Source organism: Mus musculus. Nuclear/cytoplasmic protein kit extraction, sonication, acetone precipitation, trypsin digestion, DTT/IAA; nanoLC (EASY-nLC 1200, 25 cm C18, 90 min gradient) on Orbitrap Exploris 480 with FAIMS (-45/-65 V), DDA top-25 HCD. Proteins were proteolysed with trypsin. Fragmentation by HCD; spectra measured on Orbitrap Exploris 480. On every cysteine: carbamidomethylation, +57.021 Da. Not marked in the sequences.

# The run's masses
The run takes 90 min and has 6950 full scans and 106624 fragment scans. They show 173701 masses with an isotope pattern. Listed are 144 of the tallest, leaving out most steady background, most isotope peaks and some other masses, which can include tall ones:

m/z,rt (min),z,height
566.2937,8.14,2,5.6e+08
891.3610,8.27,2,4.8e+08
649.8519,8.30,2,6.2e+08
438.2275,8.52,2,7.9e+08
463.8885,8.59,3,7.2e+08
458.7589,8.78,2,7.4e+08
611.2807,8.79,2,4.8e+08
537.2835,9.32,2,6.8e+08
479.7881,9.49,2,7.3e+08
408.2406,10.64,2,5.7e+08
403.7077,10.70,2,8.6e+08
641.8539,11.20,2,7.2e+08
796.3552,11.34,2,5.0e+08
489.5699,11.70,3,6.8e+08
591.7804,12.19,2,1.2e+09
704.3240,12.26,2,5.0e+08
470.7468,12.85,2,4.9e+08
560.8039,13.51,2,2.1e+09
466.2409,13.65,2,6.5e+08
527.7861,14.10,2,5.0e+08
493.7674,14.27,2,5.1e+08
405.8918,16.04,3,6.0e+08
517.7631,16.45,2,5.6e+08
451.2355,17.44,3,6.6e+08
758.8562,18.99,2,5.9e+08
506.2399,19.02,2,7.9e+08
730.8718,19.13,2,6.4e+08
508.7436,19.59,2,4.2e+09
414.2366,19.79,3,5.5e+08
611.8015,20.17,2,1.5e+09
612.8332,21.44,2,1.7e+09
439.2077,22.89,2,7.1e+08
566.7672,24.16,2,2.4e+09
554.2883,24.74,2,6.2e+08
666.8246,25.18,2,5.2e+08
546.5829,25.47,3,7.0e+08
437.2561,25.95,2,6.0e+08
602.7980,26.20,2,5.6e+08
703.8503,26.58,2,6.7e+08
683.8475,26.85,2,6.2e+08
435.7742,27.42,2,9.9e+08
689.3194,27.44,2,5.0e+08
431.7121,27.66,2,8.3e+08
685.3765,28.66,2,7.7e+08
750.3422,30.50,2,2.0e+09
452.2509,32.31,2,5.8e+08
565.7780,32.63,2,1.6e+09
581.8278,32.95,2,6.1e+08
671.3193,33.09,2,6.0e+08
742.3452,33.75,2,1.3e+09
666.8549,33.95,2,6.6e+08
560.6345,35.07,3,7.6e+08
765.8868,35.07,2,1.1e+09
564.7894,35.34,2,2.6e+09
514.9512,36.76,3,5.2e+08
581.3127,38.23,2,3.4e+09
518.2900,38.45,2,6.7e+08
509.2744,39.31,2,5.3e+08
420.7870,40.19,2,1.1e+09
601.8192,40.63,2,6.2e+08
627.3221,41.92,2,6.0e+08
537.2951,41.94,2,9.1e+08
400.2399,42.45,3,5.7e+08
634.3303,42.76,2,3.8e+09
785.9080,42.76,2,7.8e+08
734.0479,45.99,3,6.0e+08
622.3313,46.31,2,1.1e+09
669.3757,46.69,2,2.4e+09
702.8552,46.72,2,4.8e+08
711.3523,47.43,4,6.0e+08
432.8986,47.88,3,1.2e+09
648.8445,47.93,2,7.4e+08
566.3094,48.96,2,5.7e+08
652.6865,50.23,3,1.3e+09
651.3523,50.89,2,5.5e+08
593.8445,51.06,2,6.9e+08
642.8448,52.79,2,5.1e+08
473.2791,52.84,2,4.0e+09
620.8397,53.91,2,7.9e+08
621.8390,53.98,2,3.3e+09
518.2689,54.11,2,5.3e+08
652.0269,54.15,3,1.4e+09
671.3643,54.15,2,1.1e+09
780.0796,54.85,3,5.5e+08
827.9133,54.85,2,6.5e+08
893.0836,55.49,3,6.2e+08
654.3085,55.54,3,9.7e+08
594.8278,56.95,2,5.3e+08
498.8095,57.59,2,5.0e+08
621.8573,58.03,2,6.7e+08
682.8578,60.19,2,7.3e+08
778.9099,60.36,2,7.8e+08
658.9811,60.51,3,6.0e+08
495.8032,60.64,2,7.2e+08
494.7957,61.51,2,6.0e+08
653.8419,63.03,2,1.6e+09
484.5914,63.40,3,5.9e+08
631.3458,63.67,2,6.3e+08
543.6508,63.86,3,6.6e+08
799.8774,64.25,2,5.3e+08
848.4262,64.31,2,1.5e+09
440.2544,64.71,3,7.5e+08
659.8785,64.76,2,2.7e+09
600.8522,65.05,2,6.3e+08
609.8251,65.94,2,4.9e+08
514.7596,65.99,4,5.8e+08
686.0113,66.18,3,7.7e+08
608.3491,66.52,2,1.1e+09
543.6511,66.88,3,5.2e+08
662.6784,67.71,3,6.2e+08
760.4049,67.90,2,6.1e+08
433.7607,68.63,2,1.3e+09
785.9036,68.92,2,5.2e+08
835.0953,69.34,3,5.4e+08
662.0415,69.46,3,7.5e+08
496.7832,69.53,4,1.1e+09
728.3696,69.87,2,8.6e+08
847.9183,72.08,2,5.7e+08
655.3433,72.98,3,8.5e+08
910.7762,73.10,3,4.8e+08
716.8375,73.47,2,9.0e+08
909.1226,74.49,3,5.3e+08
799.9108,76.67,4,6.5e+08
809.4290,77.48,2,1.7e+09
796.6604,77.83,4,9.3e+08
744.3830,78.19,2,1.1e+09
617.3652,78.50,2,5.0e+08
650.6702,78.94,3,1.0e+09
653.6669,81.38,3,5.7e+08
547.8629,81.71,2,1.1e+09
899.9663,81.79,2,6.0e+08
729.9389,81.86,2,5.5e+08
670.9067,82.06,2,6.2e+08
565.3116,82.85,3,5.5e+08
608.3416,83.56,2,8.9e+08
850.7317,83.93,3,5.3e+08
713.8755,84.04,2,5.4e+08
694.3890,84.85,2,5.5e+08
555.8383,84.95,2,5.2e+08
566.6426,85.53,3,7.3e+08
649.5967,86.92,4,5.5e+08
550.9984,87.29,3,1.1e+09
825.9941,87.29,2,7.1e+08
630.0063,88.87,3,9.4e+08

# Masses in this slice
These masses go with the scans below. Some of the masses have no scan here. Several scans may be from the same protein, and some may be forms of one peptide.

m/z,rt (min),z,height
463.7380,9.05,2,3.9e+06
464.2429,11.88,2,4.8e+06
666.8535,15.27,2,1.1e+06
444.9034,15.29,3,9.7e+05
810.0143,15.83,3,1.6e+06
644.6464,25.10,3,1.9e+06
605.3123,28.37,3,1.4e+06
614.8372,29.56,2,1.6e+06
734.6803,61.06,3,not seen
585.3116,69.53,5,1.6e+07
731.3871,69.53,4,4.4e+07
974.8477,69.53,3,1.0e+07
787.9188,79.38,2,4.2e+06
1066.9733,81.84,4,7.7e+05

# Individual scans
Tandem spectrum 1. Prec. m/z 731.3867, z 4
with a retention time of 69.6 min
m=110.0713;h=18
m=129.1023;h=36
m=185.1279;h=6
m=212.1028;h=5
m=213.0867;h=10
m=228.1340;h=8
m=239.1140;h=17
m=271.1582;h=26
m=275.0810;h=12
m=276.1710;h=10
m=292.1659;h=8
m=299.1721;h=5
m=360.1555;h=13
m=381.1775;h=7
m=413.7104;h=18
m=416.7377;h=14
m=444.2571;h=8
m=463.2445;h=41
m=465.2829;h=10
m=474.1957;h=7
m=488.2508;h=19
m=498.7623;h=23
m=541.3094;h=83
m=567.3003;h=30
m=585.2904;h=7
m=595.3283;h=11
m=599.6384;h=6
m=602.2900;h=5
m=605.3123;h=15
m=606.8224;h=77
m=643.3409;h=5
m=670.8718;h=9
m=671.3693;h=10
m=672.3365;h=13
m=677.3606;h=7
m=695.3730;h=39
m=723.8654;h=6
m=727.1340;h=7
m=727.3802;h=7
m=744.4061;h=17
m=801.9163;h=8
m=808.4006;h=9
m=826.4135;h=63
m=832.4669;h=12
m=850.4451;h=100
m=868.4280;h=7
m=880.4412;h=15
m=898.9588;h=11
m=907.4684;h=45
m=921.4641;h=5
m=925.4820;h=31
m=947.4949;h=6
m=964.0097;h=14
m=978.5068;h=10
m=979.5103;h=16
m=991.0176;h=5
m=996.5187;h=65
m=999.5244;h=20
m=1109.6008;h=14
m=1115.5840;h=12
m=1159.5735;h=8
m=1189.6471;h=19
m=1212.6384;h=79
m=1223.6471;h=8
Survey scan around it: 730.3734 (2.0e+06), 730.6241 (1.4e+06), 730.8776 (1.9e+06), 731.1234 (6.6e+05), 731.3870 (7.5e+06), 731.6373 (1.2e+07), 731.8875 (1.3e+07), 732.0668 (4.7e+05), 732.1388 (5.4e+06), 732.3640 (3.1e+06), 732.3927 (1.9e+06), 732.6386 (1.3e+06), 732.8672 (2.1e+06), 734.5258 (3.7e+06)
Likeliest peptide: HTLITEMVALNPDFKPPADYKPPATR (99%)
Source protein: Splicing factor 1 (Sf1, Q64213)
Marked peaks: 110.0713 is immonium H; 185.1279 is int AL; 212.1028 is int NP; 213.0867 is int PD; 228.1340 is int LN; 239.1140 is b2; 271.1582 is y5^2; 276.1710 is int FK; 292.1659 is int YK; 299.1721 is int ALN; 360.1555 is int PDF; 381.1775 is int PPAD; 413.7104 is b7^2; 416.7377 is y7^2; 444.2571 is y4; 463.2445 is b8^2; 465.2829 is b4; 474.1957 is int NPDF; 488.2508 is int PDFK; 498.7623 is b9^2; 541.3094 is y5; 567.3003 is y15^3; 605.3123 is y16^3; 606.8224 is y11^2; 670.8718 is y12^2; 671.3693 is y12^2+i; 672.3365 is int PPADYK; 677.3606 is b6-H2O; 695.3730 is b6; 727.1340 is parent-NH3^4; 727.3802 is parent-NH3^4+i; 744.4061 is y13^2; 801.9163 is y14^2; 808.4006 is b7-H2O; 826.4135 is b7; 832.4669 is y7; 850.4451 is y15^2; 898.9588 is y16-NH3^2; 907.4684 is y16^2; 925.4820 is b8; 947.4949 is y8; 964.0097 is y17^2; 978.5068 is b9-H2O; 979.5103 is b18-H2O^2; 991.0176 is y18-NH3^2; 996.5187 is b9; 999.5244 is y18^2; 1109.6008 is b10; 1115.5840 is y10; 1212.6384 is y11; 1223.6471 is b11

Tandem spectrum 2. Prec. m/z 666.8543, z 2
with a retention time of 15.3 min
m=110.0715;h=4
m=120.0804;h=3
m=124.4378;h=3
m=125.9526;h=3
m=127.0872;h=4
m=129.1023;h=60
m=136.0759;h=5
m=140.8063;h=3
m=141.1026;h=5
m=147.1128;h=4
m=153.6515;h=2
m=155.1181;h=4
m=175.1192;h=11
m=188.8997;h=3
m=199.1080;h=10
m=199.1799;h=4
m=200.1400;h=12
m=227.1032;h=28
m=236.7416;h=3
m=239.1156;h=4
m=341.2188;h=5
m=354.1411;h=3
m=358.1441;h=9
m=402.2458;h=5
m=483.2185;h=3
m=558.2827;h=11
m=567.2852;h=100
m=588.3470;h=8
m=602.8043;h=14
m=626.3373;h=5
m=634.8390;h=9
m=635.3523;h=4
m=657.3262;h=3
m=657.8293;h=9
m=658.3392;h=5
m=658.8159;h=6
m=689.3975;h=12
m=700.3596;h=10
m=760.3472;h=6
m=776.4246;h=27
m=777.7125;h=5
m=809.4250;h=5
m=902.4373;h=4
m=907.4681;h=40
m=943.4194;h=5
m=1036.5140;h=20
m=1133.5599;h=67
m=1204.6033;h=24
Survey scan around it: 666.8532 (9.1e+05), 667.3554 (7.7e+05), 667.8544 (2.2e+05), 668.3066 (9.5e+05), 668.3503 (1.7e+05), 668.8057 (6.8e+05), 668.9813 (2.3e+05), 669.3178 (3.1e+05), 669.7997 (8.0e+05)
Likeliest peptide: KAPEMSTSVVQR (99%)
Source protein: Formin-binding protein 4 (Fnbp4, Q6ZQ03)
Marked peaks: 175.1192 is y1; 199.1080 is int PE-CO; 200.1400 is b2; 227.1032 is int PE; 358.1441 is int PEM; 402.2458 is y3; 558.2827 is y10-H2O^2; 567.2852 is y10^2; 588.3470 is y5; 602.8043 is y11^2; 658.3392 is parent-NH3^2; 689.3975 is y6; 776.4246 is y7; 907.4681 is y8; 1036.5140 is y9; 1133.5599 is y10; 1204.6033 is y11

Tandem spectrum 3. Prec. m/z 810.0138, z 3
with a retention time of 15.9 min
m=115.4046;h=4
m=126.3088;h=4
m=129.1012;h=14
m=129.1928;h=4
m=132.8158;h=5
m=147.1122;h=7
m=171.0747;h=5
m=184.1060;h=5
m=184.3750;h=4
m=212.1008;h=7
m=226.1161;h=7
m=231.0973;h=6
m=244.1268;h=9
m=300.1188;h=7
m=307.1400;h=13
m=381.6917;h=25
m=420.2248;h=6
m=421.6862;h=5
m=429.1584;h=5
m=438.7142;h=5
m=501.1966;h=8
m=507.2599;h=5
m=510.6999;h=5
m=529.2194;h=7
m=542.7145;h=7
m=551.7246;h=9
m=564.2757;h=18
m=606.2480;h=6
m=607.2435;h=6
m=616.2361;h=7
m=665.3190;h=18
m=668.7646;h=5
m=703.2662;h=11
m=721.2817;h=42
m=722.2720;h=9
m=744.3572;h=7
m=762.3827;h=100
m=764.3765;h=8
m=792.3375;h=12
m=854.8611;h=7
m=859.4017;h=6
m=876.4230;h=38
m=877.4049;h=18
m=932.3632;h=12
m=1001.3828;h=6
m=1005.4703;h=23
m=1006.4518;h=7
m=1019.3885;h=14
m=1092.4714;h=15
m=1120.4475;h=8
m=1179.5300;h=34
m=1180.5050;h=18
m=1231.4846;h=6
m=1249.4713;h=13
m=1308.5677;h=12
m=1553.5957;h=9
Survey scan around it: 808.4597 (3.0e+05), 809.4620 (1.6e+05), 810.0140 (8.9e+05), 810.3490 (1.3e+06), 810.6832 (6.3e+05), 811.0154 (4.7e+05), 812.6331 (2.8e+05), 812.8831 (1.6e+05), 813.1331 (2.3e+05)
Likeliest peptide: DKTCTDPNSTESSENPTGSLCK (99%)
Source protein: Formin-binding protein 4 (Fnbp4, Q6ZQ03)
Marked peaks: 129.1012 is y1-H2O; 147.1122 is y1; 184.1060 is int PN-CO; 212.1008 is int PN; 226.1161 is b2-H2O; 231.0973 is int TE; 244.1268 is b2; 307.1400 is y2; 381.6917 is y7^2; 420.2248 is y3; 438.7142 is y8^2; 501.1966 is b9-H2O^2; 507.2599 is y4; 529.2194 is int PNSTE; 551.7246 is b10-H2O^2; 564.2757 is y5; 606.2480 is b5; 616.2361 is b11-H2O^2; 665.3190 is y6; 668.7646 is b12^2; 703.2662 is b6-H2O; 721.2817 is b6; 744.3572 is y7-H2O; 762.3827 is y7; 859.4017 is y8-NH3; 876.4230 is y8; 932.3632 is b8; 1001.3828 is b9-H2O; 1005.4703 is y9; 1019.3885 is b9; 1092.4714 is y10; 1120.4475 is b10; 1179.5300 is y11; 1231.4846 is b11-H2O; 1249.4713 is b11; 1308.5677 is y12

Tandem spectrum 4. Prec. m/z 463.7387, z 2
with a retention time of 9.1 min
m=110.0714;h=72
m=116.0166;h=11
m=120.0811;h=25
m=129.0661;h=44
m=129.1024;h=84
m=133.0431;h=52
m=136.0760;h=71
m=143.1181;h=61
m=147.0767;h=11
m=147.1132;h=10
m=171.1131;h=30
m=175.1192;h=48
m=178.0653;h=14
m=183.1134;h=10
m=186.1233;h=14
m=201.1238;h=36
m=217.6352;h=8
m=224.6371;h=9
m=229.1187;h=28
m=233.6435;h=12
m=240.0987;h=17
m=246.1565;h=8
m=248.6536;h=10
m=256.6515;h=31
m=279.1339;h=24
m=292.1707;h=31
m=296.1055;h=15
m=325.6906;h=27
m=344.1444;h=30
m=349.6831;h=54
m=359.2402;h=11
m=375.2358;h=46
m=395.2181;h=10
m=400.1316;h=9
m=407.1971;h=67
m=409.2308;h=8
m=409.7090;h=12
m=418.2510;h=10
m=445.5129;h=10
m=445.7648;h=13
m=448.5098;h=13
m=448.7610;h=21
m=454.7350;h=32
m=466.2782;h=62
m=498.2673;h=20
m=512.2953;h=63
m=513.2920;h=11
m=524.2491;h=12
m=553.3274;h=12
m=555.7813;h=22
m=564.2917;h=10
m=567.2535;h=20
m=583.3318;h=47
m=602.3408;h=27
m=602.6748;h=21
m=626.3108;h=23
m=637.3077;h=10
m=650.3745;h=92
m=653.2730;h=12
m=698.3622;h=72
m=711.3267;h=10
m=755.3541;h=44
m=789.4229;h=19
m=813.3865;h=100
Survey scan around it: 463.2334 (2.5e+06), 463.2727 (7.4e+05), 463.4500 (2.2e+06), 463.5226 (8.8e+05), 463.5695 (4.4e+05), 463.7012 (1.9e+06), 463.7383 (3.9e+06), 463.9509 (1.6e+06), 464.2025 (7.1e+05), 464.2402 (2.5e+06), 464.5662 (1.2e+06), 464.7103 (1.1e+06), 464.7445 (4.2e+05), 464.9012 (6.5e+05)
Likeliest peptide: LDDAHSLR (99%)
Source protein: Retinoic acid early-inducible protein 1-delta (Raet1d, Q9JI58) (or a close relative)
Marked peaks: 110.0714 is immonium H; 175.1192 is y1; 201.1238 is a2; 229.1187 is b2; 256.6515 is y4^2; 292.1707 is y5^2; 344.1444 is b3; 349.6831 is y6^2; 375.2358 is y3; 407.1971 is y7^2; 454.7350 is parent-H2O^2; 512.2953 is y4; 583.3318 is y5; 698.3622 is y6; 813.3865 is y7

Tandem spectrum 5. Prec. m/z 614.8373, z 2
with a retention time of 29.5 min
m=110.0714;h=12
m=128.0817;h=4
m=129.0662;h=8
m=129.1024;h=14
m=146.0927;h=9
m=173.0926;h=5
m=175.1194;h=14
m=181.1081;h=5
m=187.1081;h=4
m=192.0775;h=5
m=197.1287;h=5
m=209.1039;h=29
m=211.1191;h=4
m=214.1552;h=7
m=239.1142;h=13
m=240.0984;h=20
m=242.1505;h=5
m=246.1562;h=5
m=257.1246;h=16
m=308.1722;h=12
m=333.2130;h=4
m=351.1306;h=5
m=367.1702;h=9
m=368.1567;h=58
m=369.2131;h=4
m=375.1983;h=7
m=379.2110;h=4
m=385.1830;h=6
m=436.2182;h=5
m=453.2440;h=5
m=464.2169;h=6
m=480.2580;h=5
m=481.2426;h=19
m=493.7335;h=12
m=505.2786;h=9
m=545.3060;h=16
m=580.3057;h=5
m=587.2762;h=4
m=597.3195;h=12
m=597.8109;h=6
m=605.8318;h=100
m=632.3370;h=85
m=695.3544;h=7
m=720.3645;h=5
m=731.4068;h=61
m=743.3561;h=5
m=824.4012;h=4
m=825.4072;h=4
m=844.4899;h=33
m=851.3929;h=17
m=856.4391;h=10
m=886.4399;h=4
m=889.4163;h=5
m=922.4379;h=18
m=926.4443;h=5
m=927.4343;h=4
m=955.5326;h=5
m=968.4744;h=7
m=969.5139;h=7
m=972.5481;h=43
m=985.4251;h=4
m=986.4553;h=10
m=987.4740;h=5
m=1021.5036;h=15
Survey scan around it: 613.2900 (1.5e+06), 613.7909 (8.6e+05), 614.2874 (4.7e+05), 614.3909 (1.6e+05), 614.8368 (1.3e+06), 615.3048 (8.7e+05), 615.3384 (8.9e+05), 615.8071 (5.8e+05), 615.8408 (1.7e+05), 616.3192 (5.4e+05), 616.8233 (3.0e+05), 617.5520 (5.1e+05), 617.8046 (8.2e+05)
Likeliest peptide: QQQLVSGLAER (99%)
Source protein: Formin-binding protein 4 (Fnbp4, Q6ZQ03)
Marked peaks: 175.1194 is y1; 187.1081 is int VS; 214.1552 is int QL-CO; 239.1142 is b2-H2O; 240.0984 is b2-NH3; 242.1505 is int QL; 257.1246 is b2; 367.1702 is b3-H2O; 368.1567 is b3-NH3; 375.1983 is y3; 385.1830 is b3; 480.2580 is b4-H2O; 481.2426 is b4-NH3; 545.3060 is y5; 580.3057 is b5-NH3; 605.8318 is parent-H2O^2; 632.3370 is y6; 731.4068 is y7; 844.4899 is y8; 972.5481 is y9

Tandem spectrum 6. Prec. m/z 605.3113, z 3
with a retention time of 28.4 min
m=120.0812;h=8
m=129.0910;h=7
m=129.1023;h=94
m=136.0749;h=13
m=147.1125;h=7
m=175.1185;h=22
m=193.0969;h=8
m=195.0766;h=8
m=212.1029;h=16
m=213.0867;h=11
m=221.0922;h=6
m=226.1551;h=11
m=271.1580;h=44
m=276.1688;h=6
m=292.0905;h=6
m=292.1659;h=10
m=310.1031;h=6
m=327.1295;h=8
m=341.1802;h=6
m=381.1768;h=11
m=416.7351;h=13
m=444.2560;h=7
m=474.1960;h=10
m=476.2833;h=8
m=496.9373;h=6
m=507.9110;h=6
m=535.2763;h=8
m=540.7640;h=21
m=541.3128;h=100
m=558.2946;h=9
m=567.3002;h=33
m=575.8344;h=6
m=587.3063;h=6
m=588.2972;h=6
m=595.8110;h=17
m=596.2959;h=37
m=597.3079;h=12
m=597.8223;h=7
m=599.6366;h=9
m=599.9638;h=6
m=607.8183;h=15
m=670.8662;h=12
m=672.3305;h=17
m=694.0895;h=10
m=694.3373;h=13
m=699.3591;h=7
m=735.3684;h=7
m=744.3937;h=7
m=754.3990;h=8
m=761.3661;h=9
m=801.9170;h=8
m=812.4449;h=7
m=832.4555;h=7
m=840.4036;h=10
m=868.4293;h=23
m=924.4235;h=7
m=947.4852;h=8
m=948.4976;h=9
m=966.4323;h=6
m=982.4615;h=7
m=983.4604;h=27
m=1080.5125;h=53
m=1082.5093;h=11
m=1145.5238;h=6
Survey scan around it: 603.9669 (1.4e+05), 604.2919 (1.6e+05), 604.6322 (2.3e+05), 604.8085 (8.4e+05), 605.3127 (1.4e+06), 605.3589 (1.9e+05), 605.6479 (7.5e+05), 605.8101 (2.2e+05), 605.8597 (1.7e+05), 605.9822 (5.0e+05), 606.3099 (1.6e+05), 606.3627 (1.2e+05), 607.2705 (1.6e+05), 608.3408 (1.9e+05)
Against scan 1, the neutral mass is about 1108.61 Da lighter. The peaks in common include scan 1's y5^2, y7, y7^2, y8, y12^2, y13^2, y14^2 and y15^3.
Likeliest peptide: NPDFKPPADYKPPATR (99%)
Source protein: Splicing factor 1 (Sf1, Q64213)
Marked peaks: 120.0812 is immonium F; 136.0749 is immonium Y; 175.1185 is y1; 195.0766 is b2-NH3; 212.1029 is b2; 271.1580 is y5^2; 276.1688 is y2; 310.1031 is b3-NH3; 327.1295 is b3; 381.1768 is int PPAD; 416.7351 is y7^2; 444.2560 is y4; 474.1960 is b4; 541.3128 is y5; 558.2946 is y10^2; 567.3002 is y15^3; 597.8223 is y11-H2O^2; 599.6366 is parent-NH3^3; 670.8662 is y12^2; 672.3305 is int PPADYK; 744.3937 is y13^2; 761.3661 is b14-NH3^2; 801.9170 is y14^2; 832.4555 is y7; 947.4852 is y8; 982.4615 is b9; 1145.5238 is b10

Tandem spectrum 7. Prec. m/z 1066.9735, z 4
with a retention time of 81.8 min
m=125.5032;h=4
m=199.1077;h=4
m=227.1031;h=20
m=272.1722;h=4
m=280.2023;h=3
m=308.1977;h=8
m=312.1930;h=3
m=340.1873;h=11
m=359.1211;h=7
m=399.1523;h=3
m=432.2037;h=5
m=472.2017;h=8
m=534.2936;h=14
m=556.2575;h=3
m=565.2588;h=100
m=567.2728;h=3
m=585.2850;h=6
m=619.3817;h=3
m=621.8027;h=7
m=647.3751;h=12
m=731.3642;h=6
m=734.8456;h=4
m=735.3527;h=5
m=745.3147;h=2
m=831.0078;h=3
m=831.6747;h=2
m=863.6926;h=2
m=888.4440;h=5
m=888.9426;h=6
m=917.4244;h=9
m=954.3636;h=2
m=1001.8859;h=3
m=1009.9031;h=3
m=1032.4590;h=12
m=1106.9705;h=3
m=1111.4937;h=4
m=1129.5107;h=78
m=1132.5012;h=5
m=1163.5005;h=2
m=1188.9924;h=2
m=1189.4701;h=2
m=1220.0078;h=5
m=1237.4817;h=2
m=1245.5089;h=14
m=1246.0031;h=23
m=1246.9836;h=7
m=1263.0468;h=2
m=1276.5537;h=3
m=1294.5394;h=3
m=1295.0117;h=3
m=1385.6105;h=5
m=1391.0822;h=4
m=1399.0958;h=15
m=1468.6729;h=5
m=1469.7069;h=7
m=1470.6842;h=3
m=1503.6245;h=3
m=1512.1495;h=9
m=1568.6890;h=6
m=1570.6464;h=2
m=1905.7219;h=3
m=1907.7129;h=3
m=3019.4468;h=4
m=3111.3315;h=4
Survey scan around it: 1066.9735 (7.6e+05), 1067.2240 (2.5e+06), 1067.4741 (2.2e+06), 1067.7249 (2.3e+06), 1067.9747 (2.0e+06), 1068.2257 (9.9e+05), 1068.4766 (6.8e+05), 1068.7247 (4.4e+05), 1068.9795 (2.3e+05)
Likeliest peptide: DGGELLCCDTCPSSYHIHCLNPPLPEIPN(+0.98)GEWLCPR (90%)
Source protein: Chromodomain-helicase-DNA-binding protein 4 (Chd4, Q6PDQ2)
Marked peaks: 199.1077 is int PE-CO; 227.1031 is int PE; 272.1722 is y2; 308.1977 is int PPL; 340.1873 is int LPE; 359.1211 is b4; 399.1523 is int PN(+0.98)GE; 432.2037 is y3; 472.2017 is b5; 534.2936 is int PPLPE; 556.2575 is y9-H2O^2; 565.2588 is y9^2; 567.2728 is b6-H2O; 585.2850 is b6; 621.8027 is y10^2; 647.3751 is int PPLPEI; 731.3642 is y5; 734.8456 is y12^2; 735.3527 is y12^2+i; 745.3147 is b7; 888.4440 is y15^2; 888.9426 is y15^2+i; 917.4244 is y7; 1032.4590 is y8; 1111.4937 is y9-H2O; 1129.5107 is y9; 1245.5089 is b21^2; 1246.0031 is b21^2+i; 1399.0958 is b24^2; 1468.6729 is y12; 1503.6245 is b26-NH3^2; 1512.1495 is b26^2; 1568.6890 is b27^2

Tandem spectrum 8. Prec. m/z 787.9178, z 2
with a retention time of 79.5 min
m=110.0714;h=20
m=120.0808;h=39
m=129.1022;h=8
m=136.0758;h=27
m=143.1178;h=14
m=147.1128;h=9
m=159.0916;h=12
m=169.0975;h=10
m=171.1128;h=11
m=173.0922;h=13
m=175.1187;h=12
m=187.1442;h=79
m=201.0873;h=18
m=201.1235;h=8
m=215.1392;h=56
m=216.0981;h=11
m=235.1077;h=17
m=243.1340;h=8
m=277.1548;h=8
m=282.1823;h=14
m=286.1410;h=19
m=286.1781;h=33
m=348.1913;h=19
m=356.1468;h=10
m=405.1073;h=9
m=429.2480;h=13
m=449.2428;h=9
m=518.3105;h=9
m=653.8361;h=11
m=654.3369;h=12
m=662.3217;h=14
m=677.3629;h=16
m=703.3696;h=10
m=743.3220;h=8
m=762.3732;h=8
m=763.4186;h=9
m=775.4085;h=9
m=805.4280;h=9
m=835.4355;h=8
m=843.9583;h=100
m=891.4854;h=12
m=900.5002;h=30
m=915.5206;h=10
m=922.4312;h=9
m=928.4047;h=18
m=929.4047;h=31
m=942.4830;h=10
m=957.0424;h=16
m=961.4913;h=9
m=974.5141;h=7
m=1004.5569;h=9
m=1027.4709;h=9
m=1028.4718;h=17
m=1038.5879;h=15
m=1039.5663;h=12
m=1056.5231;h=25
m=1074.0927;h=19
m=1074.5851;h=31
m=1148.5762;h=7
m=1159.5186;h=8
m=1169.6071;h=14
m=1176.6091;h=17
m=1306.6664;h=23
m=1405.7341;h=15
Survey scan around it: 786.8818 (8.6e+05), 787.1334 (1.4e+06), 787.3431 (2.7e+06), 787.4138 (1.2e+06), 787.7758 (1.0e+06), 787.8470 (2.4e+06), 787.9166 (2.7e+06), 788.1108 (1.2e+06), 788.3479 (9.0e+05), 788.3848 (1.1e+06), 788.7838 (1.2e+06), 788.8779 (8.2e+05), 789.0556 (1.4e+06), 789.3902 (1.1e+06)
Likeliest peptide: GIDLGDIQSSIESIK (90%)
Source protein: Oxysterol-binding protein-related protein 8 (Osbpl8, B9EJ86)
Marked peaks: 129.1022 is y1-H2O; 143.1178 is a2; 147.1128 is y1; 171.1128 is b2; 286.1410 is b3; 763.4186 is y7; 891.4854 is y8; 1004.5569 is y9; 1176.6091 is y11
Probably co-isolated: TLAYLLPAIVHINHQPYLER, 3+, precursor 787.78. Ions: 175.1187 is y1; 215.1392 is b2; 286.1781 is b3; 449.2428 is b4; 677.3629 is y5; 942.4830 is y7; 1056.5231 is y8; 1169.6071 is y9; 1306.6664 is y10; 1405.7341 is y11

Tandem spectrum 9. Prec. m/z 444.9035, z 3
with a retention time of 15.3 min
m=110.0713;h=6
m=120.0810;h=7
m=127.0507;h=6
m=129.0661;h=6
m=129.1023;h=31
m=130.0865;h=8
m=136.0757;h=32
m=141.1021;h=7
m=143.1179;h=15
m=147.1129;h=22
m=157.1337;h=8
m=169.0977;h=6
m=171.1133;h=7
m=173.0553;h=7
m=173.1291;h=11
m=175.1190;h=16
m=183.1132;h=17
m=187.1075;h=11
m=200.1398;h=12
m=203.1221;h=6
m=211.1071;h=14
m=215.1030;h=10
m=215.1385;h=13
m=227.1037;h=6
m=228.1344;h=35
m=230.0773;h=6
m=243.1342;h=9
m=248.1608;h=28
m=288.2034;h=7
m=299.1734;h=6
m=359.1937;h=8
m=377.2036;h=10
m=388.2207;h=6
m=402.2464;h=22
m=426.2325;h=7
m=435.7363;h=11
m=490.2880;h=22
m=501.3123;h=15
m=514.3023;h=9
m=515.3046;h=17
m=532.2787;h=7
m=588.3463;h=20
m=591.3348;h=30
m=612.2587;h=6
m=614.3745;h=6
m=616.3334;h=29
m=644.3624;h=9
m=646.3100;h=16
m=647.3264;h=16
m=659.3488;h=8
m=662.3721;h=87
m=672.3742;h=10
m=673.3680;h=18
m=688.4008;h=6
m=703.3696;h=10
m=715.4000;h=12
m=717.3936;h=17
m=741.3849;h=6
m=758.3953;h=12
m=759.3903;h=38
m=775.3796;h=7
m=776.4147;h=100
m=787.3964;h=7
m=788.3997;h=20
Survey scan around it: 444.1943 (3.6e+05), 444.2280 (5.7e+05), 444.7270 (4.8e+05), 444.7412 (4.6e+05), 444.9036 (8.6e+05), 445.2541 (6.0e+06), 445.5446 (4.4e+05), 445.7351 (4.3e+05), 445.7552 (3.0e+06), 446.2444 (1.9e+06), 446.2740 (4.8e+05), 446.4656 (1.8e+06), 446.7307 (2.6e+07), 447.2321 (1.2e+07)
The same neutral mass as scan 2, at another charge and at about the same time. Recurring here: scan 2's b2, y1, y3, y5 and y7.
Likeliest peptide: KAPEMSTSVVQR (99%)
Source protein: Formin-binding protein 4 (Fnbp4, Q6ZQ03)
Marked peaks: 175.1190 is y1; 183.1132 is b2-NH3; 200.1398 is b2; 402.2464 is y3; 426.2325 is b4; 501.3123 is y4; 588.3463 is y5; 672.3742 is y6-NH3; 759.3903 is y7-NH3; 776.4147 is y7
Probably co-isolated: INATLETK, 2+, precursor 445.25. Ions: 147.1129 is y1; 228.1344 is b2; 248.1608 is y2; 299.1734 is b3; 377.2036 is y3; 490.2880 is y4; 591.3348 is y5; 662.3721 is y6

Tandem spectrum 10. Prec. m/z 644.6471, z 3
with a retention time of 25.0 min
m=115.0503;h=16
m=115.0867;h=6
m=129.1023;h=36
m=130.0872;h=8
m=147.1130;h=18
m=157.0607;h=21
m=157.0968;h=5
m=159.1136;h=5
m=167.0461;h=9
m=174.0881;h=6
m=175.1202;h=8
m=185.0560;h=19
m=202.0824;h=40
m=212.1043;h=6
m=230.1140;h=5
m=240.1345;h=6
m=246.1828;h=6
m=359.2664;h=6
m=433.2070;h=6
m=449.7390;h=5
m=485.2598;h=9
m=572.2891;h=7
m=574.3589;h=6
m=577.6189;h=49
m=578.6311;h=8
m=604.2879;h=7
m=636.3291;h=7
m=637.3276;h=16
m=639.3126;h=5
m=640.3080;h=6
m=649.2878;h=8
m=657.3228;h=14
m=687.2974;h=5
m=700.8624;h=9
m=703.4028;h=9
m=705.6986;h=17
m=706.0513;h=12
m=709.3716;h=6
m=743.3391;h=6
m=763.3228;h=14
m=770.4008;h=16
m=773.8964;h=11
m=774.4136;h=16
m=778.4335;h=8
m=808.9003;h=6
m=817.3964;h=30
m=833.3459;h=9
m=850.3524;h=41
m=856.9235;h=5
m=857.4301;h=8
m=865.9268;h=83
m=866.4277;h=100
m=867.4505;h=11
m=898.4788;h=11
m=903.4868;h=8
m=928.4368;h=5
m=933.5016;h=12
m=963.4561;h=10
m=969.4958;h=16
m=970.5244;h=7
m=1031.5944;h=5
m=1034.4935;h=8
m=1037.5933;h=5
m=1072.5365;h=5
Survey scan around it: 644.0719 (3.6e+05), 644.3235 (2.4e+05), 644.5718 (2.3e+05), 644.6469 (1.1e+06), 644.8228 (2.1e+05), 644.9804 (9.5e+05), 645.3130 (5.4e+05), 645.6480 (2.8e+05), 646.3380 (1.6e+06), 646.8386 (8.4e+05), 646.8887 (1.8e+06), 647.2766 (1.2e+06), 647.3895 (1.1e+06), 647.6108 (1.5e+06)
Likeliest peptide: KEVNEGIQALSNSEEER (99%)
Source protein: Formin-binding protein 4 (Fnbp4, Q6ZQ03)
Marked peaks: 175.1202 is y1; 240.1345 is b2-H2O; 433.2070 is y3; 449.7390 is b8^2; 485.2598 is b9^2; 639.3126 is b6-H2O; 640.3080 is b6-NH3; 649.2878 is y5; 657.3228 is b6; 763.3228 is y6; 770.4008 is b7; 833.3459 is y7-NH3; 850.3524 is y7; 898.4788 is b8; 963.4561 is y8; 969.4958 is b9; 1034.4935 is y9
Probably co-isolated: SNPSEQEEKEAESQLVK, 3+, precursor 644.64. Ions: 147.1130 is y1; 202.0824 is b2; 246.1828 is y2; 359.2664 is y3; 574.3589 is y5; 703.4028 is y6; 903.4868 is y8

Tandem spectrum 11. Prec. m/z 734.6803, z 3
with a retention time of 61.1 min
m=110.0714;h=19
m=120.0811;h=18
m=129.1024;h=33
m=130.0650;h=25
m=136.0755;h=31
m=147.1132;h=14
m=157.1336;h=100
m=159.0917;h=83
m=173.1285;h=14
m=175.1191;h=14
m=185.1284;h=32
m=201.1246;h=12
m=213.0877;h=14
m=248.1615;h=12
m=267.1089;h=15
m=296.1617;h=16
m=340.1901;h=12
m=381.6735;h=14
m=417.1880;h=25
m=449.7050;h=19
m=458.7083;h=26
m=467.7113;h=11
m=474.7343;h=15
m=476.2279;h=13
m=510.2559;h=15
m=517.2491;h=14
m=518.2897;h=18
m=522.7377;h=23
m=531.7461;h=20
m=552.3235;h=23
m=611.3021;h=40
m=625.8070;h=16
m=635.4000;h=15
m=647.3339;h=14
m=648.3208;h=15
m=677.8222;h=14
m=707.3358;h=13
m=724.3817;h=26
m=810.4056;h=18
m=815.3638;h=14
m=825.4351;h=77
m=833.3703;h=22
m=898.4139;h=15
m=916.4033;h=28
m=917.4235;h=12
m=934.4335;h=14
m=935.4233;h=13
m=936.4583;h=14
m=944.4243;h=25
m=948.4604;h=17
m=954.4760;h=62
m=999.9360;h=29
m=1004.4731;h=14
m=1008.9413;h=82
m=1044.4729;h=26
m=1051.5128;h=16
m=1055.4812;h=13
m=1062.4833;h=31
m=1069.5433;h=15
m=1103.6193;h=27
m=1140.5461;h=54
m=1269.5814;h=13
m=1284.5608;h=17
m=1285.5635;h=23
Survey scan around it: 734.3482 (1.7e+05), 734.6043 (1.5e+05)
Likeliest peptide: EHIHMNATQWETLTDFTK (99%)
Source protein: DNA/RNA-binding protein KIN17 (Kin, Q8K339)
Marked peaks: 110.0714 is immonium H; 120.0811 is immonium F; 129.1024 is y1-H2O; 147.1132 is y1; 159.0917 is immonium W; 248.1615 is y2; 267.1089 is b2; 381.6735 is b6^2; 417.1880 is b7^2; 458.7083 is b8-H2O^2; 467.7113 is b8^2; 510.2559 is y4; 517.2491 is b4; 522.7377 is b9-H2O^2; 531.7461 is b9^2; 611.3021 is y5; 625.8070 is y10-H2O^2; 724.3817 is y6; 815.3638 is b7-H2O; 825.4351 is y7; 833.3703 is b7; 916.4033 is b8-H2O; 934.4335 is b8; 936.4583 is y8-H2O; 954.4760 is y8; 1044.4729 is b9-H2O; 1062.4833 is b9; 1140.5461 is y9

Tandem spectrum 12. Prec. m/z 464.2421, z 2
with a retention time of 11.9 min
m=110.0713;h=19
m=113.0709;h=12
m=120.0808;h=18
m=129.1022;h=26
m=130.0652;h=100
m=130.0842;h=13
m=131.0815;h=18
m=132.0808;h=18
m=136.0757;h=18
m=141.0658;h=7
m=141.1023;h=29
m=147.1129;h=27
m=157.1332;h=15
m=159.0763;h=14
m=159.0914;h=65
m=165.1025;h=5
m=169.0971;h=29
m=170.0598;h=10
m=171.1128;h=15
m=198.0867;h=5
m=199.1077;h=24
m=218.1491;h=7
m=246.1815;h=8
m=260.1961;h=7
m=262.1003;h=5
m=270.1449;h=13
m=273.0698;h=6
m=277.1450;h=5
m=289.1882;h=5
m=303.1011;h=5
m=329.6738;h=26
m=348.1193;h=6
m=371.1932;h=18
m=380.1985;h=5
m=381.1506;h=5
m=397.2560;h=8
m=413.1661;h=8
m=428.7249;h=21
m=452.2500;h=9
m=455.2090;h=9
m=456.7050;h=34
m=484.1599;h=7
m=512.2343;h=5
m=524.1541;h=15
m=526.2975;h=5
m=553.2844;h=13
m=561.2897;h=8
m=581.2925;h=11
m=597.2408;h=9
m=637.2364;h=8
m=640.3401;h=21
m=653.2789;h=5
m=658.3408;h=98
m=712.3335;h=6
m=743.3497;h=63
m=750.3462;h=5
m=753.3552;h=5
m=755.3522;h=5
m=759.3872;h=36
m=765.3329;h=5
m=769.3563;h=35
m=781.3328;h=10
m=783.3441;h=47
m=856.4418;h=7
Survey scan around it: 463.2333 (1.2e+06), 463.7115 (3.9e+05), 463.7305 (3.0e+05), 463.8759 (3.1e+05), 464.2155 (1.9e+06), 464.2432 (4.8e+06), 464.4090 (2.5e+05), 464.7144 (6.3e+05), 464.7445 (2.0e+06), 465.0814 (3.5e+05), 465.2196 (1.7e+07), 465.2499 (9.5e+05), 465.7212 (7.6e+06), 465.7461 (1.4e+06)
Likeliest peptide: APTPADEVK (99%)
Source protein: Retinoic acid early-inducible protein 1-delta (Raet1d, Q9JI58)
Marked peaks: 129.1022 is y1-H2O; 130.0842 is y1-NH3; 141.1023 is a2; 147.1129 is y1; 169.0971 is b2; 246.1815 is y2; 270.1449 is b3; 329.6738 is y6^2; 371.1932 is y7-H2O^2; 380.1985 is y7^2; 413.1661 is int PADE; 428.7249 is y8^2; 512.2343 is int PADEV; 561.2897 is y5; 658.3408 is y6; 759.3872 is y7; 856.4418 is y8

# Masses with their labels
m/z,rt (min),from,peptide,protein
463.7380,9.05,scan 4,LDDAHSLR,Raet1d (or a close relative)
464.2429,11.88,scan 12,APTPADEVK,Raet1d
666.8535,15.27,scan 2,KAPEMSTSVVQR,Fnbp4
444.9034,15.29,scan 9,KAPEMSTSVVQR,Fnbp4
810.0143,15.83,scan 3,DKTCTDPNSTESSENPTGSLCK,Fnbp4
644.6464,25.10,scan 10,KEVNEGIQALSNSEEER,Fnbp4
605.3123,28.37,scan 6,NPDFKPPADYKPPATR,Sf1
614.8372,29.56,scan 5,QQQLVSGLAER,Fnbp4
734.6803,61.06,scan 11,EHIHMNATQWETLTDFTK,Kin
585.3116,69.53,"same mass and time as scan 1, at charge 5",HTLITEMVALNPDFKPPADYKPPATR,Sf1
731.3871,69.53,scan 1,HTLITEMVALNPDFKPPADYKPPATR,Sf1
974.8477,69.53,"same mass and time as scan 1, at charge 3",HTLITEMVALNPDFKPPADYKPPATR,Sf1
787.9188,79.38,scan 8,GIDLGDIQSSIESIK,Osbpl8
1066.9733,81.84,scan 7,DGGELLCCDTCPSSYHIHCLNPPLPEIPN(+0.98)GEWLCPR,Chd4

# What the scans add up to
- Scans 1 and 6: 2 peptides of Splicing factor 1 (Sf1, Q64213). These scans cover residues 110-135 of its 653 residues.
- Scans 2, 3, 5, 9 and 10: 4 peptides of Formin-binding protein 4 (Fnbp4, Q6ZQ03). These scans cover residues 306-322, 660-681, 801-812 and 997-1007 of its 1031 residues.
- Scans 4 and 12: 2 peptides of Retinoic acid early-inducible protein 1-delta (Raet1d, Q9JI58). These scans cover residues 29-36 and 43-51 of its 249 residues. 1 of the peptides could also come from a close relative.